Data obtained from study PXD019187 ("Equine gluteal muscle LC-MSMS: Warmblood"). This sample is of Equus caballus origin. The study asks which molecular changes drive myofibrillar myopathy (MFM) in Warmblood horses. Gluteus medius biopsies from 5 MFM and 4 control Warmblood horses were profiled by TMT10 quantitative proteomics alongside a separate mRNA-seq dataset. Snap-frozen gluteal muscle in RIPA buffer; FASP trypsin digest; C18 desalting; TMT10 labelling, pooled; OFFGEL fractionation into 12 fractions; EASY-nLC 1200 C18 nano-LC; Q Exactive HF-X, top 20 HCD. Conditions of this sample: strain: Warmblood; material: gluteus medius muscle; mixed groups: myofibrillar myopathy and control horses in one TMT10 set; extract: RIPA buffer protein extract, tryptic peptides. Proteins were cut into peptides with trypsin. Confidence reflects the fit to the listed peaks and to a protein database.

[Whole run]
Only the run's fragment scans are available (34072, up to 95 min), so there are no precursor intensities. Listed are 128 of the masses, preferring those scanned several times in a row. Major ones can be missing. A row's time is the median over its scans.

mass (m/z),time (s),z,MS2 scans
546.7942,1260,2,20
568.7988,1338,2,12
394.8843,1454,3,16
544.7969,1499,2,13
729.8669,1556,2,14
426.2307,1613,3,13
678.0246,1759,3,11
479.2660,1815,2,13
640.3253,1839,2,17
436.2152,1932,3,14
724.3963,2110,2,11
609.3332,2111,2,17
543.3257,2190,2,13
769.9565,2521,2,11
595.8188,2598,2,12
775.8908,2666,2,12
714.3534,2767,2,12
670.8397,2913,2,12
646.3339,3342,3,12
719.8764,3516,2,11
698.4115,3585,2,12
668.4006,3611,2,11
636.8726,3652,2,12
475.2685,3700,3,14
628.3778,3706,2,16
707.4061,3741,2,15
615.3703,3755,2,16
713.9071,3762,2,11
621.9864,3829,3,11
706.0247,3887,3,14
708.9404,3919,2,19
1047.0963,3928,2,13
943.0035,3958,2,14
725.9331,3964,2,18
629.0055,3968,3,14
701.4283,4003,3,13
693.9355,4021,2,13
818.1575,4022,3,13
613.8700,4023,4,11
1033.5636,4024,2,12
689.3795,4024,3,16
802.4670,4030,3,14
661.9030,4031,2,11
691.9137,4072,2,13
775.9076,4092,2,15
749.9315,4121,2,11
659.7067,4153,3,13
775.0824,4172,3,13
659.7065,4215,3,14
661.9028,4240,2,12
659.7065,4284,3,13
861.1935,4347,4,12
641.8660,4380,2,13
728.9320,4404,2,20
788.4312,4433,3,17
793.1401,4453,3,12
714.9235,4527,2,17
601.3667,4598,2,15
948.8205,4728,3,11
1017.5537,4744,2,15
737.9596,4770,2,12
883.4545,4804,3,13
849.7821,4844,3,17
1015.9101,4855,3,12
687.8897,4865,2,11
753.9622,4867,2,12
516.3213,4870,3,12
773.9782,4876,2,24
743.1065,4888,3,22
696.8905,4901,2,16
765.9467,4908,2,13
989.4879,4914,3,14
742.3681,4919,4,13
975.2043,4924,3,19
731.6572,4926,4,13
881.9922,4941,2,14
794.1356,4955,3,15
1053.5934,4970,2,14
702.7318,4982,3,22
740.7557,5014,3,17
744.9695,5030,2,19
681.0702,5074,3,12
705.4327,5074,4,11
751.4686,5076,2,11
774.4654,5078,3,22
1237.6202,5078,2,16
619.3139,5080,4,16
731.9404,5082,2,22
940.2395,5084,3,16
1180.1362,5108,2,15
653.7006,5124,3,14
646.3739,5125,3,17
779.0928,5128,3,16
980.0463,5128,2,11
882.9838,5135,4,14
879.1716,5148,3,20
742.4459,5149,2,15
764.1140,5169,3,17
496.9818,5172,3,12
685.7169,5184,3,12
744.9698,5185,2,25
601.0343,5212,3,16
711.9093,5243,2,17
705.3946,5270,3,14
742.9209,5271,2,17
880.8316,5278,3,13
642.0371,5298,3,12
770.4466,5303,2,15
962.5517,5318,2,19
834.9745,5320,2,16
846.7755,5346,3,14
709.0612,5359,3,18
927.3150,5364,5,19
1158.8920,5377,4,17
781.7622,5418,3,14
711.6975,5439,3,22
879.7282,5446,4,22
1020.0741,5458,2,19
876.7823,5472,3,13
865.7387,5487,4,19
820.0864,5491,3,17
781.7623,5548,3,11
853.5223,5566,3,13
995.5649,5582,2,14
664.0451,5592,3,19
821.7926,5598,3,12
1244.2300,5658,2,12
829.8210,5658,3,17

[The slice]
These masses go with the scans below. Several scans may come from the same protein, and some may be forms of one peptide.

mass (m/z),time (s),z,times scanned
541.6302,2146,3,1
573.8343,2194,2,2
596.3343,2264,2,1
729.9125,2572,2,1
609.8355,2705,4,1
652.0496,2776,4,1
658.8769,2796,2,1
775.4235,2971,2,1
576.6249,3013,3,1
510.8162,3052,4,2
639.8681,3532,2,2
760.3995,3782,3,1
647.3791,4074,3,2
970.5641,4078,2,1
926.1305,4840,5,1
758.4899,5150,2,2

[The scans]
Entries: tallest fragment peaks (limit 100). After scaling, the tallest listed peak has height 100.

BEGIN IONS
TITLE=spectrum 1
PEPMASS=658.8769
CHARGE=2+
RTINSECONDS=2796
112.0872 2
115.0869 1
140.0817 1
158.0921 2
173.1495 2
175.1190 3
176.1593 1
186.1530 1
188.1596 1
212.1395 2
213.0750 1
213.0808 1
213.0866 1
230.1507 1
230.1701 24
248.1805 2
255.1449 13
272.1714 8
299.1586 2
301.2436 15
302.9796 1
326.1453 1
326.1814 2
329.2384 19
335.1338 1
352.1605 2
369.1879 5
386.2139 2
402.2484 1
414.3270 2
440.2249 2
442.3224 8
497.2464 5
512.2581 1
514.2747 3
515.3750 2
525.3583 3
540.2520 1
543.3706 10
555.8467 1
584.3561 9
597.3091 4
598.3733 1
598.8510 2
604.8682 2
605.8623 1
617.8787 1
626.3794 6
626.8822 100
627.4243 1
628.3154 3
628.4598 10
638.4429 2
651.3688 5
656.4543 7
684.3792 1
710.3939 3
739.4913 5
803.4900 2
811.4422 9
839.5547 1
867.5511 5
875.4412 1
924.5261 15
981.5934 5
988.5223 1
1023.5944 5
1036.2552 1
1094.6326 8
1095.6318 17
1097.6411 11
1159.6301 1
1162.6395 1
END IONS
Candidate sequences:
- [+229.1629]-VLHSHLEPR (almost certain)
Identified fragments: Imm-R-NH3 at 112.0872, y1-NH3+ at 158.0921, y1+ at 175.1190, tag ion at 230.1701, y2-NH3+ at 255.1449, y2+ at 272.1714, a1+ at 301.2436, y5++ at 326.1814, b1+ at 329.2384, a2+ at 414.3270, b2+ at 442.3224, y7+ at 875.4412, y8+ at 988.5223

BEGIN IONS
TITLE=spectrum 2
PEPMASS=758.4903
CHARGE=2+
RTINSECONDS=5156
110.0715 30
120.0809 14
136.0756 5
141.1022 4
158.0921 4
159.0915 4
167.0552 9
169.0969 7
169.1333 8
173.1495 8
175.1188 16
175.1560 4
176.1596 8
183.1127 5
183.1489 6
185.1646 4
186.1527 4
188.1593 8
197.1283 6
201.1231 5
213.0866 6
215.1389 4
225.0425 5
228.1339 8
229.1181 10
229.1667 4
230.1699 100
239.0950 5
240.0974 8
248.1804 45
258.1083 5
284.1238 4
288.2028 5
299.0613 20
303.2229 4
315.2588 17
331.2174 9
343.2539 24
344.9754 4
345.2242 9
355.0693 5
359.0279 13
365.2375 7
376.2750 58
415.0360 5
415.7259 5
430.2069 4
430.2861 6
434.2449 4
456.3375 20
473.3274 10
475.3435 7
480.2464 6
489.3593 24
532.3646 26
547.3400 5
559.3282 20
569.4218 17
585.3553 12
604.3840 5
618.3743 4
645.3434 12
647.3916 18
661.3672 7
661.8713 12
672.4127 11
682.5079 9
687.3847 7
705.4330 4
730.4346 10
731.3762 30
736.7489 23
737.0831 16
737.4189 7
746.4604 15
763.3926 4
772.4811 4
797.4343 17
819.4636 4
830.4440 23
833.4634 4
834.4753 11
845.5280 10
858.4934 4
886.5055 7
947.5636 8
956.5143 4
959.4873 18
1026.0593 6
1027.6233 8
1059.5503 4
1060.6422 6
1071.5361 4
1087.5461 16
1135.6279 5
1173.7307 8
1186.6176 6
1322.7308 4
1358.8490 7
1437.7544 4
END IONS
Candidate sequences:
- [+229.1629]-ILLITEDLK[+229.1629] (almost certain)
Identified fragments: tag ion at 230.1699, a1+ at 315.2588, b1+ at 343.2539, y1+ at 376.2750, b2+ at 456.3375, y2+ at 489.3593, b3+ at 569.4218, y3+ at 604.3840, b4+ at 682.5079, y5+ at 834.4753, y6+ at 947.5636, b7+ at 1027.6233, y7+ at 1060.6422, y8+ at 1173.7307

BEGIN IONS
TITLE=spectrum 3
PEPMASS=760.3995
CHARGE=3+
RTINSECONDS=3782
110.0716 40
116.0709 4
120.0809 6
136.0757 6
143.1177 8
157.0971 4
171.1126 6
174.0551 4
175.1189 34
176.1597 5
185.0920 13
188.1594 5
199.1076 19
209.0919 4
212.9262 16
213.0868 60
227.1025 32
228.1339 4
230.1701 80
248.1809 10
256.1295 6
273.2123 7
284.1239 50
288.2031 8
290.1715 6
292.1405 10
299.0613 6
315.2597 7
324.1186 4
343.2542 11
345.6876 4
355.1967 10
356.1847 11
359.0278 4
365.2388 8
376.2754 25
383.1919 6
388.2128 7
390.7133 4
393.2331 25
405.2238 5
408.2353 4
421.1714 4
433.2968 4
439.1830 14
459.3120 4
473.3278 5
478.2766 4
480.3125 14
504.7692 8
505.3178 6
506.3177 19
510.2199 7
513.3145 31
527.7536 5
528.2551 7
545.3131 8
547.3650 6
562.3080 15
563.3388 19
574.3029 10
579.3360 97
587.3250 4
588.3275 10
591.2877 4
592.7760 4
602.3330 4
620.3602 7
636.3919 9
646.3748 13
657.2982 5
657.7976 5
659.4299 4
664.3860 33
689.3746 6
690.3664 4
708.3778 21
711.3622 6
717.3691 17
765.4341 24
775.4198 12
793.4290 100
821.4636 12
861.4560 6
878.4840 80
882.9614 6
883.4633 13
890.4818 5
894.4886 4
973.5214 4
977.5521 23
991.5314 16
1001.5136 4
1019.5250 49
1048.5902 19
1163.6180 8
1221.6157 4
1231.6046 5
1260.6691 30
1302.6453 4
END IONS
Candidate sequences:
- [+229.1629]-YLGTEPEPDAVGLEPGHIR (almost certain)
Identified fragments: Imm-H at 110.0716, Imm-Y at 136.0757, int(LG-CO) at 143.1177, int(VG) at 157.0971, int(LG) at 171.1126, y1+ at 175.1189, int(PD-CO) at 185.0920, int(EP-CO) at 199.1076, int(EP-H2O) at 209.0919, int(PD) at 213.0868, int(EP) at 227.1025, int(AVG) at 228.1339, tag ion at 230.1701, int(PDA) at 284.1239, y2+ at 288.2031, y5++ at 290.1715, int(PGH) at 292.1405, y6-H2O++ at 345.6876, a1+ at 365.2388, int(PDAV) at 383.1919, b1+ at 393.2331, int(PGHI) at 405.2238, y3-NH3+ at 408.2353, int(PEPD) at 439.1830, b2+ at 506.3177, int(PEPDA) at 510.2199, y5-NH3+ at 562.3080, b3+ at 563.3388, y5+ at 579.3360, a4+ at 636.3919, b4-H2O+ at 646.3748, b4+ at 664.3860, y6-H2O+ at 690.3664, y6+ at 708.3778, a5+ at 765.4341, b5-H2O+ at 775.4198, b5+ at 793.4290, y7+ at 821.4636, y8-NH3+ at 861.4560, y8+ at 878.4840, b6+ at 890.4818, y9+ at 977.5521, a7+ at 991.5314, b7-H2O+ at 1001.5136, b7+ at 1019.5250, y10+ at 1048.5902, y11+ at 1163.6180, b9+ at 1231.6046, y12+ at 1260.6691, b10+ at 1302.6453

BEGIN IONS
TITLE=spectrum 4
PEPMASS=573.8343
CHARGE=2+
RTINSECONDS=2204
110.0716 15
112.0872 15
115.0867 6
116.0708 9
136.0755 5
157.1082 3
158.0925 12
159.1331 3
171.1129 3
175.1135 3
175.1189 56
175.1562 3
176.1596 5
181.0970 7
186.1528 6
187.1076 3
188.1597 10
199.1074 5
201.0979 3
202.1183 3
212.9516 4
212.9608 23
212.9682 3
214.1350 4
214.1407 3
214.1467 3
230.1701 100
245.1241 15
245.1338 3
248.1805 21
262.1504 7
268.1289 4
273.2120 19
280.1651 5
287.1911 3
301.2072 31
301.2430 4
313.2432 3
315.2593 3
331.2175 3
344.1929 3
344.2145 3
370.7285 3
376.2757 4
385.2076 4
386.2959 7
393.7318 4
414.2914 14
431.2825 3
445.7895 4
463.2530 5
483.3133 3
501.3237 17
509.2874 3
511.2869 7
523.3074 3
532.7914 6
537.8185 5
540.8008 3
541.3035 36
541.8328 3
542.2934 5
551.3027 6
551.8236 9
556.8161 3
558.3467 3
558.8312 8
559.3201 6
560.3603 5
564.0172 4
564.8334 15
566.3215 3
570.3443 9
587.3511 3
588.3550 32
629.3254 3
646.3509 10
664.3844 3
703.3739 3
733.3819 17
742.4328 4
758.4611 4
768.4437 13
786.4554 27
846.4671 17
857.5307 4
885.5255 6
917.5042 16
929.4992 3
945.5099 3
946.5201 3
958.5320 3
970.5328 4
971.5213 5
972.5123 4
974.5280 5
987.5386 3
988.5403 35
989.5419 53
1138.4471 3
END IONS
Candidate sequences:
- [+229.1629]-AISSPTVSR (almost certain)
Identified fragments: Imm-R-NH3 at 112.0872, y1-H2O+ at 157.1082, y1-NH3+ at 158.0925, int(PT-CO) at 171.1129, y1+ at 175.1189, int(PT-H2O) at 181.0970, int(VS) at 187.1076, int(PT) at 199.1074, tag ion at 230.1701, y2-NH3+ at 245.1241, y2+ at 262.1504, a1+ at 273.2120, y5++ at 280.1651, b1+ at 301.2072, y3-NH3+ at 344.1929, int(ISSP) at 385.2076, a2+ at 386.2959, b2+ at 414.2914, b3-H2O+ at 483.3133, b3+ at 501.3237, y5-H2O+ at 541.3035, y5-NH3+ at 542.2934, y5+ at 559.3201, a4+ at 560.3603, parent-H2O++ at 564.8334, b4-H2O+ at 570.3443, b4+ at 588.3550, y6-NH3+ at 629.3254, y6+ at 646.3509, y7+ at 733.3819, a6+ at 758.4611, b6-H2O+ at 768.4437, b6+ at 786.4554, y8+ at 846.4671, a7+ at 857.5307, b7+ at 885.5255

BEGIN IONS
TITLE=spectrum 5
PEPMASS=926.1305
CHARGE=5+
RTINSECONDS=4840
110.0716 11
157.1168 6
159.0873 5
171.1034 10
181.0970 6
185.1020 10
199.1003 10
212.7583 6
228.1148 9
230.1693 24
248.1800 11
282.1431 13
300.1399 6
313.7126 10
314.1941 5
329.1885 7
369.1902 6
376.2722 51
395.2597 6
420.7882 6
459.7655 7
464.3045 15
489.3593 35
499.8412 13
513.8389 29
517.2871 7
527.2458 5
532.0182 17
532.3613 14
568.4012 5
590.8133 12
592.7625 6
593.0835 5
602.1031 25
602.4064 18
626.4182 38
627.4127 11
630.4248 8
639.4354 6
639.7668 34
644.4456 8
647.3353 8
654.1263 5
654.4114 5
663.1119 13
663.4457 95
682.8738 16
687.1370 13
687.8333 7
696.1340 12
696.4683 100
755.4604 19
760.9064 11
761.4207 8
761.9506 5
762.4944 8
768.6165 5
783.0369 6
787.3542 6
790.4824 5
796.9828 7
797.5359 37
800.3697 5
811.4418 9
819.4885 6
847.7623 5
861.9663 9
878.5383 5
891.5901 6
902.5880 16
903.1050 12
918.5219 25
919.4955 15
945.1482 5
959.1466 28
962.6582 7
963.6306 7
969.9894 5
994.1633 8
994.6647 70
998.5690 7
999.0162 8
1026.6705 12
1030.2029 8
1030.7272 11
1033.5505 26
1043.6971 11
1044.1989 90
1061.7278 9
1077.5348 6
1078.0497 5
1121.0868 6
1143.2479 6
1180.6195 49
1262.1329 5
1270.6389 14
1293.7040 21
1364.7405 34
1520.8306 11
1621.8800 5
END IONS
Candidate sequences:
- [+229.1629]-GK[+229.1629]PVSVPLK[+229.1629]PLIAVPTTSGTGSETTGVAIFDYEHLK[+229.1629] (almost certain)
Identified fragments: Imm-H at 110.0716, tag ion at 230.1693, y3++ at 313.7126, y1+ at 376.2722, b4++ at 420.7882, y5++ at 459.7655, b5++ at 464.3045, y2+ at 489.3593, b6++ at 513.8389, int(PLK[+229.1629]) at 568.4012, y7++ at 590.8133, y3+ at 626.4182, b12+++ at 639.7668, b2+ at 644.4456, b13+++ at 663.4457, y9++ at 682.8738, b14+++ at 696.4683, y4+ at 755.4604, b16+++ at 762.4944, b9++ at 797.5359, y12++ at 811.4418, y13++ at 861.9663, y5+ at 918.5219, b12++ at 959.1466, b13++ at 994.6647, b6+ at 1026.6705, y6+ at 1033.5505, b14++ at 1044.1989, b16++ at 1143.2479, y7+ at 1180.6195, y22-NH3++ at 1262.1329, y22++ at 1270.6389, y8+ at 1293.7040, y9+ at 1364.7405, y11+ at 1520.8306, y12+ at 1621.8800

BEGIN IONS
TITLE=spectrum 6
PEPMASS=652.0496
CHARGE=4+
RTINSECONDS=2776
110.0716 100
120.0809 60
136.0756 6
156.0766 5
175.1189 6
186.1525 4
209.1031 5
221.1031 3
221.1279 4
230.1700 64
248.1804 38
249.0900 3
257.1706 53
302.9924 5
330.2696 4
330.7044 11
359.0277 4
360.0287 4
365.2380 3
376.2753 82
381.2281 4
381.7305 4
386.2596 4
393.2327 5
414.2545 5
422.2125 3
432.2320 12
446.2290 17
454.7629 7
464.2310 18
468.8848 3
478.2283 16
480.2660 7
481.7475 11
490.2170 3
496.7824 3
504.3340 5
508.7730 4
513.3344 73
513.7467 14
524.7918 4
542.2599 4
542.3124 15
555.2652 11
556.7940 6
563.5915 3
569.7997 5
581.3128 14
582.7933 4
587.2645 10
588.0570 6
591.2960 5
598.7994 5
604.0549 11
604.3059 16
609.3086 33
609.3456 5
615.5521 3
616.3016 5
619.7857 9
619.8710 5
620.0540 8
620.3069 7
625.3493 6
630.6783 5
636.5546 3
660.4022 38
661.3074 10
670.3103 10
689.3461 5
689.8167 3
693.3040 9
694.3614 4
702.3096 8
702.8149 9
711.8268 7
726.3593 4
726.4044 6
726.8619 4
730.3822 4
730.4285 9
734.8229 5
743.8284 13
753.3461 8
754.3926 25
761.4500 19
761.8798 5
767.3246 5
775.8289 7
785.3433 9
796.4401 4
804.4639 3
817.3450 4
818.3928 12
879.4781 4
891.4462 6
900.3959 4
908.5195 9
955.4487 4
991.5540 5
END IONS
Candidate sequences: unassigned

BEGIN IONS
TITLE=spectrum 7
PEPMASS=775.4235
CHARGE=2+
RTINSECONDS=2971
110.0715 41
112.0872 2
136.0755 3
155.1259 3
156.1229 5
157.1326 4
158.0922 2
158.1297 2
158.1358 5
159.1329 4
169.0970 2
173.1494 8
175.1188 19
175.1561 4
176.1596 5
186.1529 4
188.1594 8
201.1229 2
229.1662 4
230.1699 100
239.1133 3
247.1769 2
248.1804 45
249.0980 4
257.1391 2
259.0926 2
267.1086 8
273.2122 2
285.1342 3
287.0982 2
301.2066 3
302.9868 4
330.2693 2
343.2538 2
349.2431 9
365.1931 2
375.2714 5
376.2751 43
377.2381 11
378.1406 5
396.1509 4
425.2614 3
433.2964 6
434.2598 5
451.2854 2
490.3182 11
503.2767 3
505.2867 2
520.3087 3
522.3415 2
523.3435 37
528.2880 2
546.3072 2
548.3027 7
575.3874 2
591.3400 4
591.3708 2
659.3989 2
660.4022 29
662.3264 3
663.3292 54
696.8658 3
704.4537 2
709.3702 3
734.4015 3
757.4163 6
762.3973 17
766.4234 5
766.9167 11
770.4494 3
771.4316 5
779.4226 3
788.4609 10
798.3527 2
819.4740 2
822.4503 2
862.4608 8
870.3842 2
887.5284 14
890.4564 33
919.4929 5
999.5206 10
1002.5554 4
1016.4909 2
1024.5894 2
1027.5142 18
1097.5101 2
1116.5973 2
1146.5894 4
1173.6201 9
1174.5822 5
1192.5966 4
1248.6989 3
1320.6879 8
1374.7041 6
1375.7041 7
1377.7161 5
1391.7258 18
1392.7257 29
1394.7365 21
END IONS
Candidate sequences:
- [+229.1629]-FGNDVQHFK[+229.1629] (almost certain)
Identified fragments: Imm-H at 110.0715, tag ion at 230.1699, int(HF-CO) at 257.1391, int(HF) at 285.1342, int(GND) at 287.0982, a1+ at 349.2431, int(VQH) at 365.1931, y1+ at 376.2751, b1+ at 377.2381, b2+ at 434.2598, a3+ at 520.3087, y2+ at 523.3435, b3+ at 548.3027, y3+ at 660.4022, b4+ at 663.3292, a5+ at 734.4015, b5+ at 762.3973, parent-H2O++ at 766.4234, parent-NH3++ at 766.9167, y4-H2O+ at 770.4494, y4-NH3+ at 771.4316, y4+ at 788.4609, a6+ at 862.4608, y5+ at 887.5284, b6+ at 890.4564, a7+ at 999.5206, y6+ at 1002.5554, b7+ at 1027.5142, y7+ at 1116.5973, a8+ at 1146.5894, y8+ at 1173.6201, b8+ at 1174.5822

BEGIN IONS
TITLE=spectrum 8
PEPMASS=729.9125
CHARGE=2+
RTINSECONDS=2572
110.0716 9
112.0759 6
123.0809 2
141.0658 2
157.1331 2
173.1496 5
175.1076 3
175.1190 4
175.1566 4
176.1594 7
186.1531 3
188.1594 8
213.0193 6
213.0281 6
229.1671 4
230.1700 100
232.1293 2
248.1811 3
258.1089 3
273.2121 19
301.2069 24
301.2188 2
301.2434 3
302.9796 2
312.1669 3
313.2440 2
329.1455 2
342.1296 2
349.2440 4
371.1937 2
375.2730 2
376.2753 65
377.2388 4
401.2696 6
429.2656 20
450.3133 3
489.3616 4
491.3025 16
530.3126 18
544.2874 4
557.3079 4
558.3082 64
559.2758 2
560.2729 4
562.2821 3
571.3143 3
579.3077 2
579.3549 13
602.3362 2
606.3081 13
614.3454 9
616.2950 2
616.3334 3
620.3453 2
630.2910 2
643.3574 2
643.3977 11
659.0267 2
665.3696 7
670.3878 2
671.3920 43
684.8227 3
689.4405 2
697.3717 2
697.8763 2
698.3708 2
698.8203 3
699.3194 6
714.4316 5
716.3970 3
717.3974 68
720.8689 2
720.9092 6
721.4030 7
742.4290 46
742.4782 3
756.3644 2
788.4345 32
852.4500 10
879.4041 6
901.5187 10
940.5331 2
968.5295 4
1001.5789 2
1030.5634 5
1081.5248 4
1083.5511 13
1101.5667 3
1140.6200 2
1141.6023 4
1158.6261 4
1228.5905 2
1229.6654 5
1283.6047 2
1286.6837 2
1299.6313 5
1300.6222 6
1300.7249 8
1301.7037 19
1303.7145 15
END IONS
Candidate sequences:
- [+229.1629]-AQEIAPEDK[+229.1629] (almost certain)
Identified fragments: tag ion at 230.1700, int(QE) at 258.1089, a1+ at 273.2121, b1+ at 301.2069, int(PED) at 342.1296, int(QEI) at 371.1937, y1+ at 376.2753, a2+ at 401.2696, b2+ at 429.2656, y2+ at 491.3025, a3+ at 530.3126, b3+ at 558.3082, y3-H2O+ at 602.3362, y3+ at 620.3453, a4+ at 643.3977, b4+ at 671.3920, a5+ at 714.4316, y4+ at 717.3974, parent-H2O++ at 720.9092, parent-NH3++ at 721.4030, b5+ at 742.4290, y5+ at 788.4345, y6+ at 901.5187, a7+ at 940.5331, b7+ at 968.5295, y7+ at 1030.5634, b8+ at 1083.5511, y8-NH3+ at 1141.6023, y8+ at 1158.6261

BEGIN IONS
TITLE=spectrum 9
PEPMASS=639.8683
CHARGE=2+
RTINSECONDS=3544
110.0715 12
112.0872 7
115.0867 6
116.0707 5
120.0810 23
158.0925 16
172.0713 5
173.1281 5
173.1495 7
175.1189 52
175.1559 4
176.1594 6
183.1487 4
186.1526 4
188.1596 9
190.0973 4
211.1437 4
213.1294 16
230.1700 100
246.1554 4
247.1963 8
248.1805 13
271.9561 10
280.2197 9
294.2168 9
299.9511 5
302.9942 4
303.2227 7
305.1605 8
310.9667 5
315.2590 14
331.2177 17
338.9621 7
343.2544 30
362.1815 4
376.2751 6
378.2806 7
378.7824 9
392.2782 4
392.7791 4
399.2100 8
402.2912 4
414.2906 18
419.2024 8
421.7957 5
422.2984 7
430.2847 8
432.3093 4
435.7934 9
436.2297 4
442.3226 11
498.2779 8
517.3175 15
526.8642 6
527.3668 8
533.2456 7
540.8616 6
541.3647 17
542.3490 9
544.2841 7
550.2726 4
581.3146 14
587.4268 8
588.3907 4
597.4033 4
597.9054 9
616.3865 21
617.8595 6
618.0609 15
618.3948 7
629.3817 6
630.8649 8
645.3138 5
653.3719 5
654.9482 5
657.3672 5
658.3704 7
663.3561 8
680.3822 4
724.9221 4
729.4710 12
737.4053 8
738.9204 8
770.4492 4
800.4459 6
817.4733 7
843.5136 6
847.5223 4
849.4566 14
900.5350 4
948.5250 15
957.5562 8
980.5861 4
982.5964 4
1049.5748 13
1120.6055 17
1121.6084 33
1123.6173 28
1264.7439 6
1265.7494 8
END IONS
Candidate sequences:
- [+229.1629]-TVSVLNGGFR (almost certain)
Identified fragments: Imm-R-NH3 at 112.0872, Imm-F at 120.0810, y1-NH3+ at 158.0925, y1+ at 175.1189, tag ion at 230.1700, a1+ at 303.2227, y2-NH3+ at 305.1605, b1+ at 331.2177, y3-NH3+ at 362.1815, a2+ at 402.2912, y4-NH3+ at 419.2024, b2+ at 430.2847, y4+ at 436.2297, b3+ at 517.3175, y5-NH3+ at 533.2456, y5+ at 550.2726, a4+ at 588.3907, b4+ at 616.3865, parent-H2O++ at 630.8649, y6+ at 663.3561, b5+ at 729.4710, b6+ at 843.5136, y8+ at 849.4566, b7+ at 900.5350, y9+ at 948.5250, b8+ at 957.5562

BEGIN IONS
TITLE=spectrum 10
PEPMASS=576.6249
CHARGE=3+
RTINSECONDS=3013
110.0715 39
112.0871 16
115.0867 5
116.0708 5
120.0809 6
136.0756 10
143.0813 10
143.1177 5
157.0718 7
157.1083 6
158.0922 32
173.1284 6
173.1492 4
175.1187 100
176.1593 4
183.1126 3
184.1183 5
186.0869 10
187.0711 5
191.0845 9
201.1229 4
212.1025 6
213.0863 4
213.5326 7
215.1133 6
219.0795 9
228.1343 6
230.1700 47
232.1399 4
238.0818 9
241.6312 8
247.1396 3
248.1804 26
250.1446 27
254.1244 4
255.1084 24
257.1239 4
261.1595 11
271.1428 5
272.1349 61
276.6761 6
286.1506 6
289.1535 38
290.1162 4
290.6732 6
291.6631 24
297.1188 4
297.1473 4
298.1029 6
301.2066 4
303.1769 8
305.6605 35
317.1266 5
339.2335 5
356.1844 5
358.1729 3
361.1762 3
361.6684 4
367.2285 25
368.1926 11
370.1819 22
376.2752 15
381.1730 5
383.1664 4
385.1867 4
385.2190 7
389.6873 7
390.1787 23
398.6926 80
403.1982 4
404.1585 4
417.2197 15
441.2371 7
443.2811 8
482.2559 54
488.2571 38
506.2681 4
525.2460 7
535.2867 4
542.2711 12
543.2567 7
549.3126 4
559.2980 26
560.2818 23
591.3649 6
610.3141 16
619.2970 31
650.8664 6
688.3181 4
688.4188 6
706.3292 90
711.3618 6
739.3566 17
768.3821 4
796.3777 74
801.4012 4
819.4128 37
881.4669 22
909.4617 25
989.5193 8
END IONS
Candidate sequences:
- [+229.1629]-HDQEGLLSMANAGR (almost certain)
Identified fragments: Imm-H at 110.0715, Imm-R-NH3 at 112.0871, y1-H2O+ at 157.1083, y1-NH3+ at 158.0922, int(LS-CO) at 173.1284, y1+ at 175.1187, int(LS-H2O) at 183.1126, b1++ at 184.1183, int(AN) at 186.0869, int(EG) at 187.0711, int(SM-CO) at 191.0845, int(LS) at 201.1229, y2-NH3+ at 215.1133, int(SM) at 219.0795, tag ion at 230.1700, y2+ at 232.1399, b2++ at 241.6312, int(ANA) at 257.1239, y3-NH3+ at 286.1506, int(SMA) at 290.1162, b3-NH3++ at 297.1473, y3+ at 303.1769, b3++ at 305.6605, int(MAN) at 317.1266, a1+ at 339.2335, b4-H2O++ at 361.1762, b4-NH3++ at 361.6684, b1+ at 367.2285, b4++ at 370.1819, b5-H2O++ at 389.6873, b5-NH3++ at 390.1787, b5++ at 398.6926, int(LSMA) at 403.1982, int(SMAN) at 404.1585, y4+ at 417.2197, b2+ at 482.2559, y5+ at 488.2571, b3+ at 610.3141, y6+ at 619.2970, y7-H2O+ at 688.3181, y7+ at 706.3292, a4+ at 711.3618, b4+ at 739.3566, b13-H2O++ at 768.3821, b5+ at 796.3777, y8-H2O+ at 801.4012, y8+ at 819.4128, a6+ at 881.4669, b6+ at 909.4617, y10+ at 989.5193

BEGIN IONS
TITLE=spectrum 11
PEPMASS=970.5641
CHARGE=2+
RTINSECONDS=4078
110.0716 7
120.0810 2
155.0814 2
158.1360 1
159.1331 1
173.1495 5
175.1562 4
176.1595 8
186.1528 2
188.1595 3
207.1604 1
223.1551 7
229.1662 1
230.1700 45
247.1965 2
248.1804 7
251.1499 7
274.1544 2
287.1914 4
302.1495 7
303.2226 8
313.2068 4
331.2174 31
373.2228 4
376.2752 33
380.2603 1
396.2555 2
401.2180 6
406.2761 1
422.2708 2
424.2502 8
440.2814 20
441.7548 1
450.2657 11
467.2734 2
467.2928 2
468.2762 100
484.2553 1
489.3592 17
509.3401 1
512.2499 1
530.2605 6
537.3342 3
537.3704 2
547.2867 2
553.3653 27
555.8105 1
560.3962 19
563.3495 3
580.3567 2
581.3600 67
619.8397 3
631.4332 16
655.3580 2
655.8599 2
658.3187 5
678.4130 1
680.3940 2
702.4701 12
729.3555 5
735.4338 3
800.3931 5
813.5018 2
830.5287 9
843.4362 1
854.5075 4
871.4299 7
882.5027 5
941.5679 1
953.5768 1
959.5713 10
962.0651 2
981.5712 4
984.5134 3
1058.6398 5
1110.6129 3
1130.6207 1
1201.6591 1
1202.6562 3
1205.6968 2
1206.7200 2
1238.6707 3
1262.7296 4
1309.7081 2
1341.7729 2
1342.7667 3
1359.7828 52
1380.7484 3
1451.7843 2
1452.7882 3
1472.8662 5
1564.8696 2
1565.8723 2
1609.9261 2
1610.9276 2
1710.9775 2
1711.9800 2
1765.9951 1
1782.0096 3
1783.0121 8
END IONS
Candidate sequences:
- [+229.1629]-THLPGFVEQAAALK[+229.1629] (almost certain)
Identified fragments: Imm-H at 110.0716, Imm-F at 120.0810, int(PG) at 155.0814, int(HL-CO) at 223.1551, tag ion at 230.1700, int(HL) at 251.1499, int(PGF) at 302.1495, a1+ at 303.2226, b1+ at 331.2174, y1+ at 376.2752, int(PGFV) at 401.2180, a2+ at 440.2814, b2-H2O+ at 450.2657, b2+ at 468.2762, y2+ at 489.3592, int(PGFVE) at 530.2605, a3+ at 553.3653, b8++ at 555.8105, y3+ at 560.3962, b3-H2O+ at 563.3495, b3+ at 581.3600, b9++ at 619.8397, y4+ at 631.4332, b10++ at 655.3580, b10++ isotope at 655.8599, int(PGFVEQ) at 658.3187, b4+ at 678.4130, y11++ at 680.3940, y5+ at 702.4701, b5+ at 735.4338, y6-NH3+ at 813.5018, y6+ at 830.5287, a6+ at 854.5075, b6+ at 882.5027, y7-H2O+ at 941.5679, a7+ at 953.5768, y7+ at 959.5713, parent-NH3++ at 962.0651, b7+ at 981.5712, y8+ at 1058.6398, b8+ at 1110.6129, y9+ at 1205.6968, b9+ at 1238.6707, y10+ at 1262.7296, b10+ at 1309.7081, y11-H2O+ at 1341.7729, y11-NH3+ at 1342.7667, y11+ at 1359.7828, b11+ at 1380.7484, b12+ at 1451.7843, b12+ isotope at 1452.7882, y12+ at 1472.8662, b13+ at 1564.8696, b13+ isotope at 1565.8723, y13+ at 1609.9261, y13+ isotope at 1610.9276

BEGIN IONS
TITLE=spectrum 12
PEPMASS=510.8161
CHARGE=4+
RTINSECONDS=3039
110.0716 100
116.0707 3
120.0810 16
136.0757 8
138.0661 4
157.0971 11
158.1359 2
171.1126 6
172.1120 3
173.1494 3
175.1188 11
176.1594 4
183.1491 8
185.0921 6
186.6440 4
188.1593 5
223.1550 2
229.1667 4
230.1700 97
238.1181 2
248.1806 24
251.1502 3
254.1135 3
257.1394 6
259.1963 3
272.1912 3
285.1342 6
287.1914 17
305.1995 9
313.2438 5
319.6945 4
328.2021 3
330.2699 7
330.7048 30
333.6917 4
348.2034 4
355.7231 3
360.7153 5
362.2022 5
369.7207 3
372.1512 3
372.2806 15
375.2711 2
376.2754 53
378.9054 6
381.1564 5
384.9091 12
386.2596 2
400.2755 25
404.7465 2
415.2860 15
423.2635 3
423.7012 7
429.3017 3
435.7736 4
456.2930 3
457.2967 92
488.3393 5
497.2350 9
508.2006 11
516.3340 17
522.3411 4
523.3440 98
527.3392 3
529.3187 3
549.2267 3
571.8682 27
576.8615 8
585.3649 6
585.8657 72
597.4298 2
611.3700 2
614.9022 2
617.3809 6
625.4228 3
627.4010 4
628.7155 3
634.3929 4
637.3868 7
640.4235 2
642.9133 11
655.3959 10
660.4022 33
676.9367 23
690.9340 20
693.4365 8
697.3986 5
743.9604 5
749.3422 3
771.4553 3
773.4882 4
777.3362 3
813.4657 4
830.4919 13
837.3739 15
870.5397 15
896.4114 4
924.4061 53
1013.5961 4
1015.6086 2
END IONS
Candidate sequences:
- [+229.1629]-GIGPTTGK[+229.1629]PLHFK[+229.1629] (almost certain)
Identified fragments: Imm-H at 110.0716, Imm-F at 120.0810, int(IG) at 171.1126, int(LH-CO) at 223.1550, tag ion at 230.1700, int(LH) at 251.1502, int(HF-CO) at 257.1394, a1+ at 259.1963, int(HF) at 285.1342, b1+ at 287.1914, y3++ at 330.7048, int(PLH) at 348.2034, a2+ at 372.2806, y1+ at 376.2754, b2+ at 400.2755, int(GK[+229.1629]) at 415.2860, a3+ at 429.3017, y5++ at 435.7736, b3+ at 457.2967, int(TGK[+229.1629]) at 516.3340, y2+ at 523.3440, b8-H2O++ at 576.8615, y12+++ at 585.3649, b8++ at 585.8657, int(TTGK[+229.1629]) at 617.3809, int(GK[+229.1629]PL) at 625.4228, a5+ at 627.4010, b9++ at 634.3929, b5-H2O+ at 637.3868, y7++ at 642.9133, b5+ at 655.3959, y3+ at 660.4022, b10++ at 690.9340, y8++ at 693.4365, y9++ at 743.9604, y4+ at 773.4882, b7+ at 813.4657, y5+ at 870.5397

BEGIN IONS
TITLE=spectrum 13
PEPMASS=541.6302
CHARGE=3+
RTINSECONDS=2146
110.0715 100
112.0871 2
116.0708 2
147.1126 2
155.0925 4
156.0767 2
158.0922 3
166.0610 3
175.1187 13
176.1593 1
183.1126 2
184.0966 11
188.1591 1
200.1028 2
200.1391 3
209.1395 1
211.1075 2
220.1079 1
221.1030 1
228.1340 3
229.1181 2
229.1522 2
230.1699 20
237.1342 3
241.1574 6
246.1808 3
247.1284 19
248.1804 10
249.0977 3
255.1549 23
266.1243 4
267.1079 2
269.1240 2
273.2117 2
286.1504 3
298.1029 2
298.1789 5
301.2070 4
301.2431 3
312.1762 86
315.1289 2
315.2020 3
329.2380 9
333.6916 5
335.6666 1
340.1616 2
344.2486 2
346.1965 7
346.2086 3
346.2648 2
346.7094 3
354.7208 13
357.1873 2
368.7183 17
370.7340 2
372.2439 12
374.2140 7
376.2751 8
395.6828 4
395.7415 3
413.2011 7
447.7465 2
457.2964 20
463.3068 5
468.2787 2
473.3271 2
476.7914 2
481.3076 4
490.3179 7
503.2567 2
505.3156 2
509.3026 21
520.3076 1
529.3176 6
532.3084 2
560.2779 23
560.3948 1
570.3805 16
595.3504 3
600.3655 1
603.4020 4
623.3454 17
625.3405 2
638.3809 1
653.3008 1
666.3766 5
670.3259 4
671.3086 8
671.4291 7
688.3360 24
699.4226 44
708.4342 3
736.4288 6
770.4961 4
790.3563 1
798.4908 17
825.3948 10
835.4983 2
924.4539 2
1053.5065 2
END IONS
Candidate sequences:
- [+229.1629]-VQLEVHQGEAQR (almost certain)
Identified fragments: Imm-H at 110.0715, Imm-R-NH3 at 112.0871, y1-NH3+ at 158.0922, y1+ at 175.1187, int(AQ) at 200.1028, int(VH-CO) at 209.1395, int(EV-H2O) at 211.1075, int(EV) at 229.1181, tag ion at 230.1699, int(VH) at 237.1342, int(HQ) at 266.1243, y2-NH3+ at 286.1504, a1+ at 301.2431, int(QGE) at 315.1289, b1+ at 329.2380, y6-H2O++ at 335.6666, y3-NH3+ at 357.1873, y3+ at 374.2140, y7++ at 413.2011, b2+ at 457.2964, b6++ at 468.2787, y4+ at 503.2567, b7++ at 532.3084, y5+ at 560.2779, b3+ at 570.3805, b9++ at 625.3405, y6-H2O+ at 670.3259, y6-NH3+ at 671.3086, a4+ at 671.4291, y6+ at 688.3360, b4+ at 699.4226, a5+ at 770.4961, b5+ at 798.4908, y7+ at 825.3948, y9+ at 1053.5065

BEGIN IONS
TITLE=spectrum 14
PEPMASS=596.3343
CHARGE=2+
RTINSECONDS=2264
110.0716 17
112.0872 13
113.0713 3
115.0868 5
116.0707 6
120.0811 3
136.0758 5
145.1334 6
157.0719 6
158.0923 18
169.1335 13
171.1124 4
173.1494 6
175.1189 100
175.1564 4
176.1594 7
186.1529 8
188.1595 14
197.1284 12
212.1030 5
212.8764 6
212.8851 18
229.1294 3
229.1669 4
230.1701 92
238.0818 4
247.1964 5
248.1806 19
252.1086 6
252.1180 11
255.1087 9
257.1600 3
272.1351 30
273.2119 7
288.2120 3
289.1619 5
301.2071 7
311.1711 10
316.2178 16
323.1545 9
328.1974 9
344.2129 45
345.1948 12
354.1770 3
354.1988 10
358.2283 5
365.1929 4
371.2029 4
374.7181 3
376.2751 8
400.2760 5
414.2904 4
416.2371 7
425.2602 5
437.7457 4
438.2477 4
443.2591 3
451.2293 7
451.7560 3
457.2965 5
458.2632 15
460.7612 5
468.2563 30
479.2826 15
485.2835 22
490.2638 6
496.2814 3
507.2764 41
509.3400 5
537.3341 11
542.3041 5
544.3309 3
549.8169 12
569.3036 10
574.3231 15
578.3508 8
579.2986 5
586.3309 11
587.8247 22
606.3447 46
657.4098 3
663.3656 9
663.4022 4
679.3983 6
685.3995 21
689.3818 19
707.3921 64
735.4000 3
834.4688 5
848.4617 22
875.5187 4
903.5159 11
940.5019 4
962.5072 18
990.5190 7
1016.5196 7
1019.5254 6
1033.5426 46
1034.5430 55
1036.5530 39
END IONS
Candidate sequences:
- [+229.1629]-NYVTPVNR (almost certain)
Identified fragments: Imm-R-NH3 at 112.0872, Imm-Y at 136.0758, y1-NH3+ at 158.0923, int(PV-CO) at 169.1335, y1+ at 175.1189, int(PV) at 197.1284, tag ion at 230.1701, y2-NH3+ at 272.1351, y2+ at 289.1619, int(PVN) at 311.1711, a1+ at 316.2178, b1+ at 344.2129, y3-NH3+ at 371.2029, y4-NH3+ at 468.2563, a2+ at 479.2826, y4+ at 485.2835, b2+ at 507.2764, y5-NH3+ at 569.3036, a3+ at 578.3508, y5+ at 586.3309, parent-NH3++ at 587.8247, b3+ at 606.3447, a4+ at 679.3983, y6+ at 685.3995, b4-H2O+ at 689.3818, b4+ at 707.3921, y7+ at 848.4617, a6+ at 875.5187, b6+ at 903.5159

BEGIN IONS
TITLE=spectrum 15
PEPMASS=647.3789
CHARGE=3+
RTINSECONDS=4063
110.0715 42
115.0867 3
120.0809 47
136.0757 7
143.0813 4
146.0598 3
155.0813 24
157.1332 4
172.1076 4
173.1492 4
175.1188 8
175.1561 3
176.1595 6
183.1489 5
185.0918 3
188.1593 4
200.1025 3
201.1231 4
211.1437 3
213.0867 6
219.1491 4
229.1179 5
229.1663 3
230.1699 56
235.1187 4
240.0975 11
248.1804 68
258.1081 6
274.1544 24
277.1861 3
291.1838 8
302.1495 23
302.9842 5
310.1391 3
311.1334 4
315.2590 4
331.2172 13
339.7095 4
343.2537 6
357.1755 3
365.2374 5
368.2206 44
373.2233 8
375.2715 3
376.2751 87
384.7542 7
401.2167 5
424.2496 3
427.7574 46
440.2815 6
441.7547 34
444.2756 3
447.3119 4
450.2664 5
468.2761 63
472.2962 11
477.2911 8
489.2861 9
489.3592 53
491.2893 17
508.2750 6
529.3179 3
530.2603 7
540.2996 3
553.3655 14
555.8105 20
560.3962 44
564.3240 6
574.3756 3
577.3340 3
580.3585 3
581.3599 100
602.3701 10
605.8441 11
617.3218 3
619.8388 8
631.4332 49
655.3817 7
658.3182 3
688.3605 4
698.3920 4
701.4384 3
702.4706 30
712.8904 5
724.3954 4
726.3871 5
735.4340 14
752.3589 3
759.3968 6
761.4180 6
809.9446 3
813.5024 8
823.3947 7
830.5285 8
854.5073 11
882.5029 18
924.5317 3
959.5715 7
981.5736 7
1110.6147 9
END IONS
Same neutral mass as scan 11, at another charge and at about the same time. Recurring here: that scan's b9++, y1+, y2+, y3+, y4+, y5+, y6+ and y7+.
Candidate sequences:
- [+229.1629]-THLPGFVEQAAALK[+229.1629] (almost certain)
Identified fragments: Imm-H at 110.0715, int(AA-CO) at 115.0867, Imm-F at 120.0809, int(AA) at 143.0813, int(PG) at 155.0813, int(QA-CO) at 172.1076, int(LP-CO) at 183.1489, int(QA) at 200.1025, int(VE-CO) at 201.1231, int(LP) at 211.1437, int(VE) at 229.1179, tag ion at 230.1699, int(EQ-H2O) at 240.0975, int(EQ) at 258.1081, b3++ at 291.1838, int(PGF) at 302.1495, b1+ at 331.2172, b4++ at 339.7095, int(VEQ) at 357.1755, b5++ at 368.2206, y1+ at 376.2751, int(PGFV) at 401.2167, a2+ at 440.2815, b6++ at 441.7547, b2-H2O+ at 450.2664, b2+ at 468.2761, y2+ at 489.3592, b7++ at 491.2893, int(PGFVE) at 530.2603, a3+ at 553.3655, b8++ at 555.8105, y3+ at 560.3962, b3+ at 581.3599, b9++ at 619.8388, y4+ at 631.4332, int(PGFVEQ) at 658.3182, y5+ at 702.4706, b5+ at 735.4340, y6-NH3+ at 813.5024, y6+ at 830.5285, a6+ at 854.5073, b6+ at 882.5029, y7+ at 959.5715, b7+ at 981.5736, b8+ at 1110.6147

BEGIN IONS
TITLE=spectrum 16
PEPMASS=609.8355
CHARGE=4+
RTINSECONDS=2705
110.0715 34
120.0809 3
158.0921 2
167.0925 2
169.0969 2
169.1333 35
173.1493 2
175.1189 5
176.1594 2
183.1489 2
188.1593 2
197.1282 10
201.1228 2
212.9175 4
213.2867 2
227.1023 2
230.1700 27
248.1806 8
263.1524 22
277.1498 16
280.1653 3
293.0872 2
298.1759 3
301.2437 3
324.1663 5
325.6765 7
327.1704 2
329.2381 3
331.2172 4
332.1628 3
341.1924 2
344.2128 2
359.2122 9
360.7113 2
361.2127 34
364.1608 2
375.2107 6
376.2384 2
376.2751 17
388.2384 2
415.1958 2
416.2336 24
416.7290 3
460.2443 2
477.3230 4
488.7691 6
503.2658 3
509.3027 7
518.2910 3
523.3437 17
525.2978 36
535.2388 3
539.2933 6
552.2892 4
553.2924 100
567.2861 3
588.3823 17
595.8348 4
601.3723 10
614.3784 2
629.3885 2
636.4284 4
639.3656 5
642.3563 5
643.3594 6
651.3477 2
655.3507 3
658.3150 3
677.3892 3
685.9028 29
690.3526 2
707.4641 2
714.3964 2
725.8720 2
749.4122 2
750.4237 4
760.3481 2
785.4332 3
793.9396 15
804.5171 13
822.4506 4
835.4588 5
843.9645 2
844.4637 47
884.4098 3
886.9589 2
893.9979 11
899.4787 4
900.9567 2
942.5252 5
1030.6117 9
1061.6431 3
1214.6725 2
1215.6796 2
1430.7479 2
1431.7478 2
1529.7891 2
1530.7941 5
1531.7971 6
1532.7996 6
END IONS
Candidate sequences:
- [+229.1629]-EGHPVTSEPSRPEPAIFK[+229.1629] (almost certain)
Identified fragments: Imm-H at 110.0715, Imm-F at 120.0809, int(PA) at 169.0969, int(PV-CO) at 169.1333, int(PV) at 197.1282, int(VT) at 201.1228, int(EP) at 227.1023, tag ion at 230.1700, b3++ at 277.1498, int(PVT-H2O) at 280.1653, int(PVT) at 298.1759, b4++ at 325.6765, a1+ at 331.2172, int(PSR) at 341.1924, b1+ at 359.2122, b5++ at 375.2107, y1+ at 376.2751, a2+ at 388.2384, b2+ at 416.2336, b6-H2O++ at 416.7290, b7-H2O++ at 460.2443, y2+ at 523.3437, a3+ at 525.2978, b3+ at 553.2924, int(PSRPE) at 567.2861, y3+ at 636.4284, y10-NH3++ at 677.3892, y10++ at 685.9028, y4+ at 707.4641, b5+ at 749.4122, y11++ at 750.4237, y12-NH3++ at 785.4332, y12++ at 793.9396, y5+ at 804.5171, y13-H2O++ at 835.4588, y13++ at 844.4637, y14++ at 893.9979, b15++ at 900.9567, y15++ at 942.5252, y7+ at 1030.6117

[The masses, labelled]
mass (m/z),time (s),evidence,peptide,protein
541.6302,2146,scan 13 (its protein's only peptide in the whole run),[+229.1629]-VQLEVHQGEAQR,FYCO1 (rests on one peptide)
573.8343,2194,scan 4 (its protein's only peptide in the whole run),[+229.1629]-AISSPTVSR,TPPP (rests on one peptide)
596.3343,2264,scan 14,[+229.1629]-NYVTPVNR,GRB2
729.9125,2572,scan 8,[+229.1629]-AQEIAPEDK[+229.1629],PPID
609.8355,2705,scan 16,[+229.1629]-EGHPVTSEPSRPEPAIFK[+229.1629],TST
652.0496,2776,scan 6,unknown,-
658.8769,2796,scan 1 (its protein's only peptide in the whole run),[+229.1629]-VLHSHLEPR,IFI44 (rests on one peptide)
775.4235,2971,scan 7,[+229.1629]-FGNDVQHFK[+229.1629],GRB2
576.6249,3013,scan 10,[+229.1629]-HDQEGLLSMANAGR,PPID
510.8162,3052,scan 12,[+229.1629]-GIGPTTGK[+229.1629]PLHFK[+229.1629],PPID
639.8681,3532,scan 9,[+229.1629]-TVSVLNGGFR,TST
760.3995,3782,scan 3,[+229.1629]-YLGTEPEPDAVGLEPGHIR,TST
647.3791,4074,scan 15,[+229.1629]-THLPGFVEQAAALK[+229.1629],Peroxiredoxin-5 (A0A9L0TGT9)
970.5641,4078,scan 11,[+229.1629]-THLPGFVEQAAALK[+229.1629],Peroxiredoxin-5 (A0A9L0TGT9)
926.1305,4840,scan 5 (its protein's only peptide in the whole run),[+229.1629]-GK[+229.1629]PVSVPLK[+229.1629]PLIAVPTTSGTGSETTGVAIFDYEHLK[+229.1629],ADHFE1 (rests on one peptide)
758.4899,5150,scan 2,[+229.1629]-ILLITEDLK[+229.1629],PPID

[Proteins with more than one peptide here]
- Scans 2, 8, 10 and 12: 4 peptides of Peptidyl-prolyl cis-trans isomerase D (PPID, F7DFM9). These scans cover residues 57-69, 112-125, 219-227 and 333-341 of its 398 residues.
- Scans 3, 9 and 16: 3 peptides of Sulfurtransferase (TST, F6ULU1). These scans cover residues 171-180, 185-202 and 236-254 of its 345 residues.
- Scans 7 and 14: 2 peptides of Growth factor receptor-bound protein 2 (GRB2, A0A5F5PPE4). These scans cover residues 101-109 and 207-214 of its 216 residues.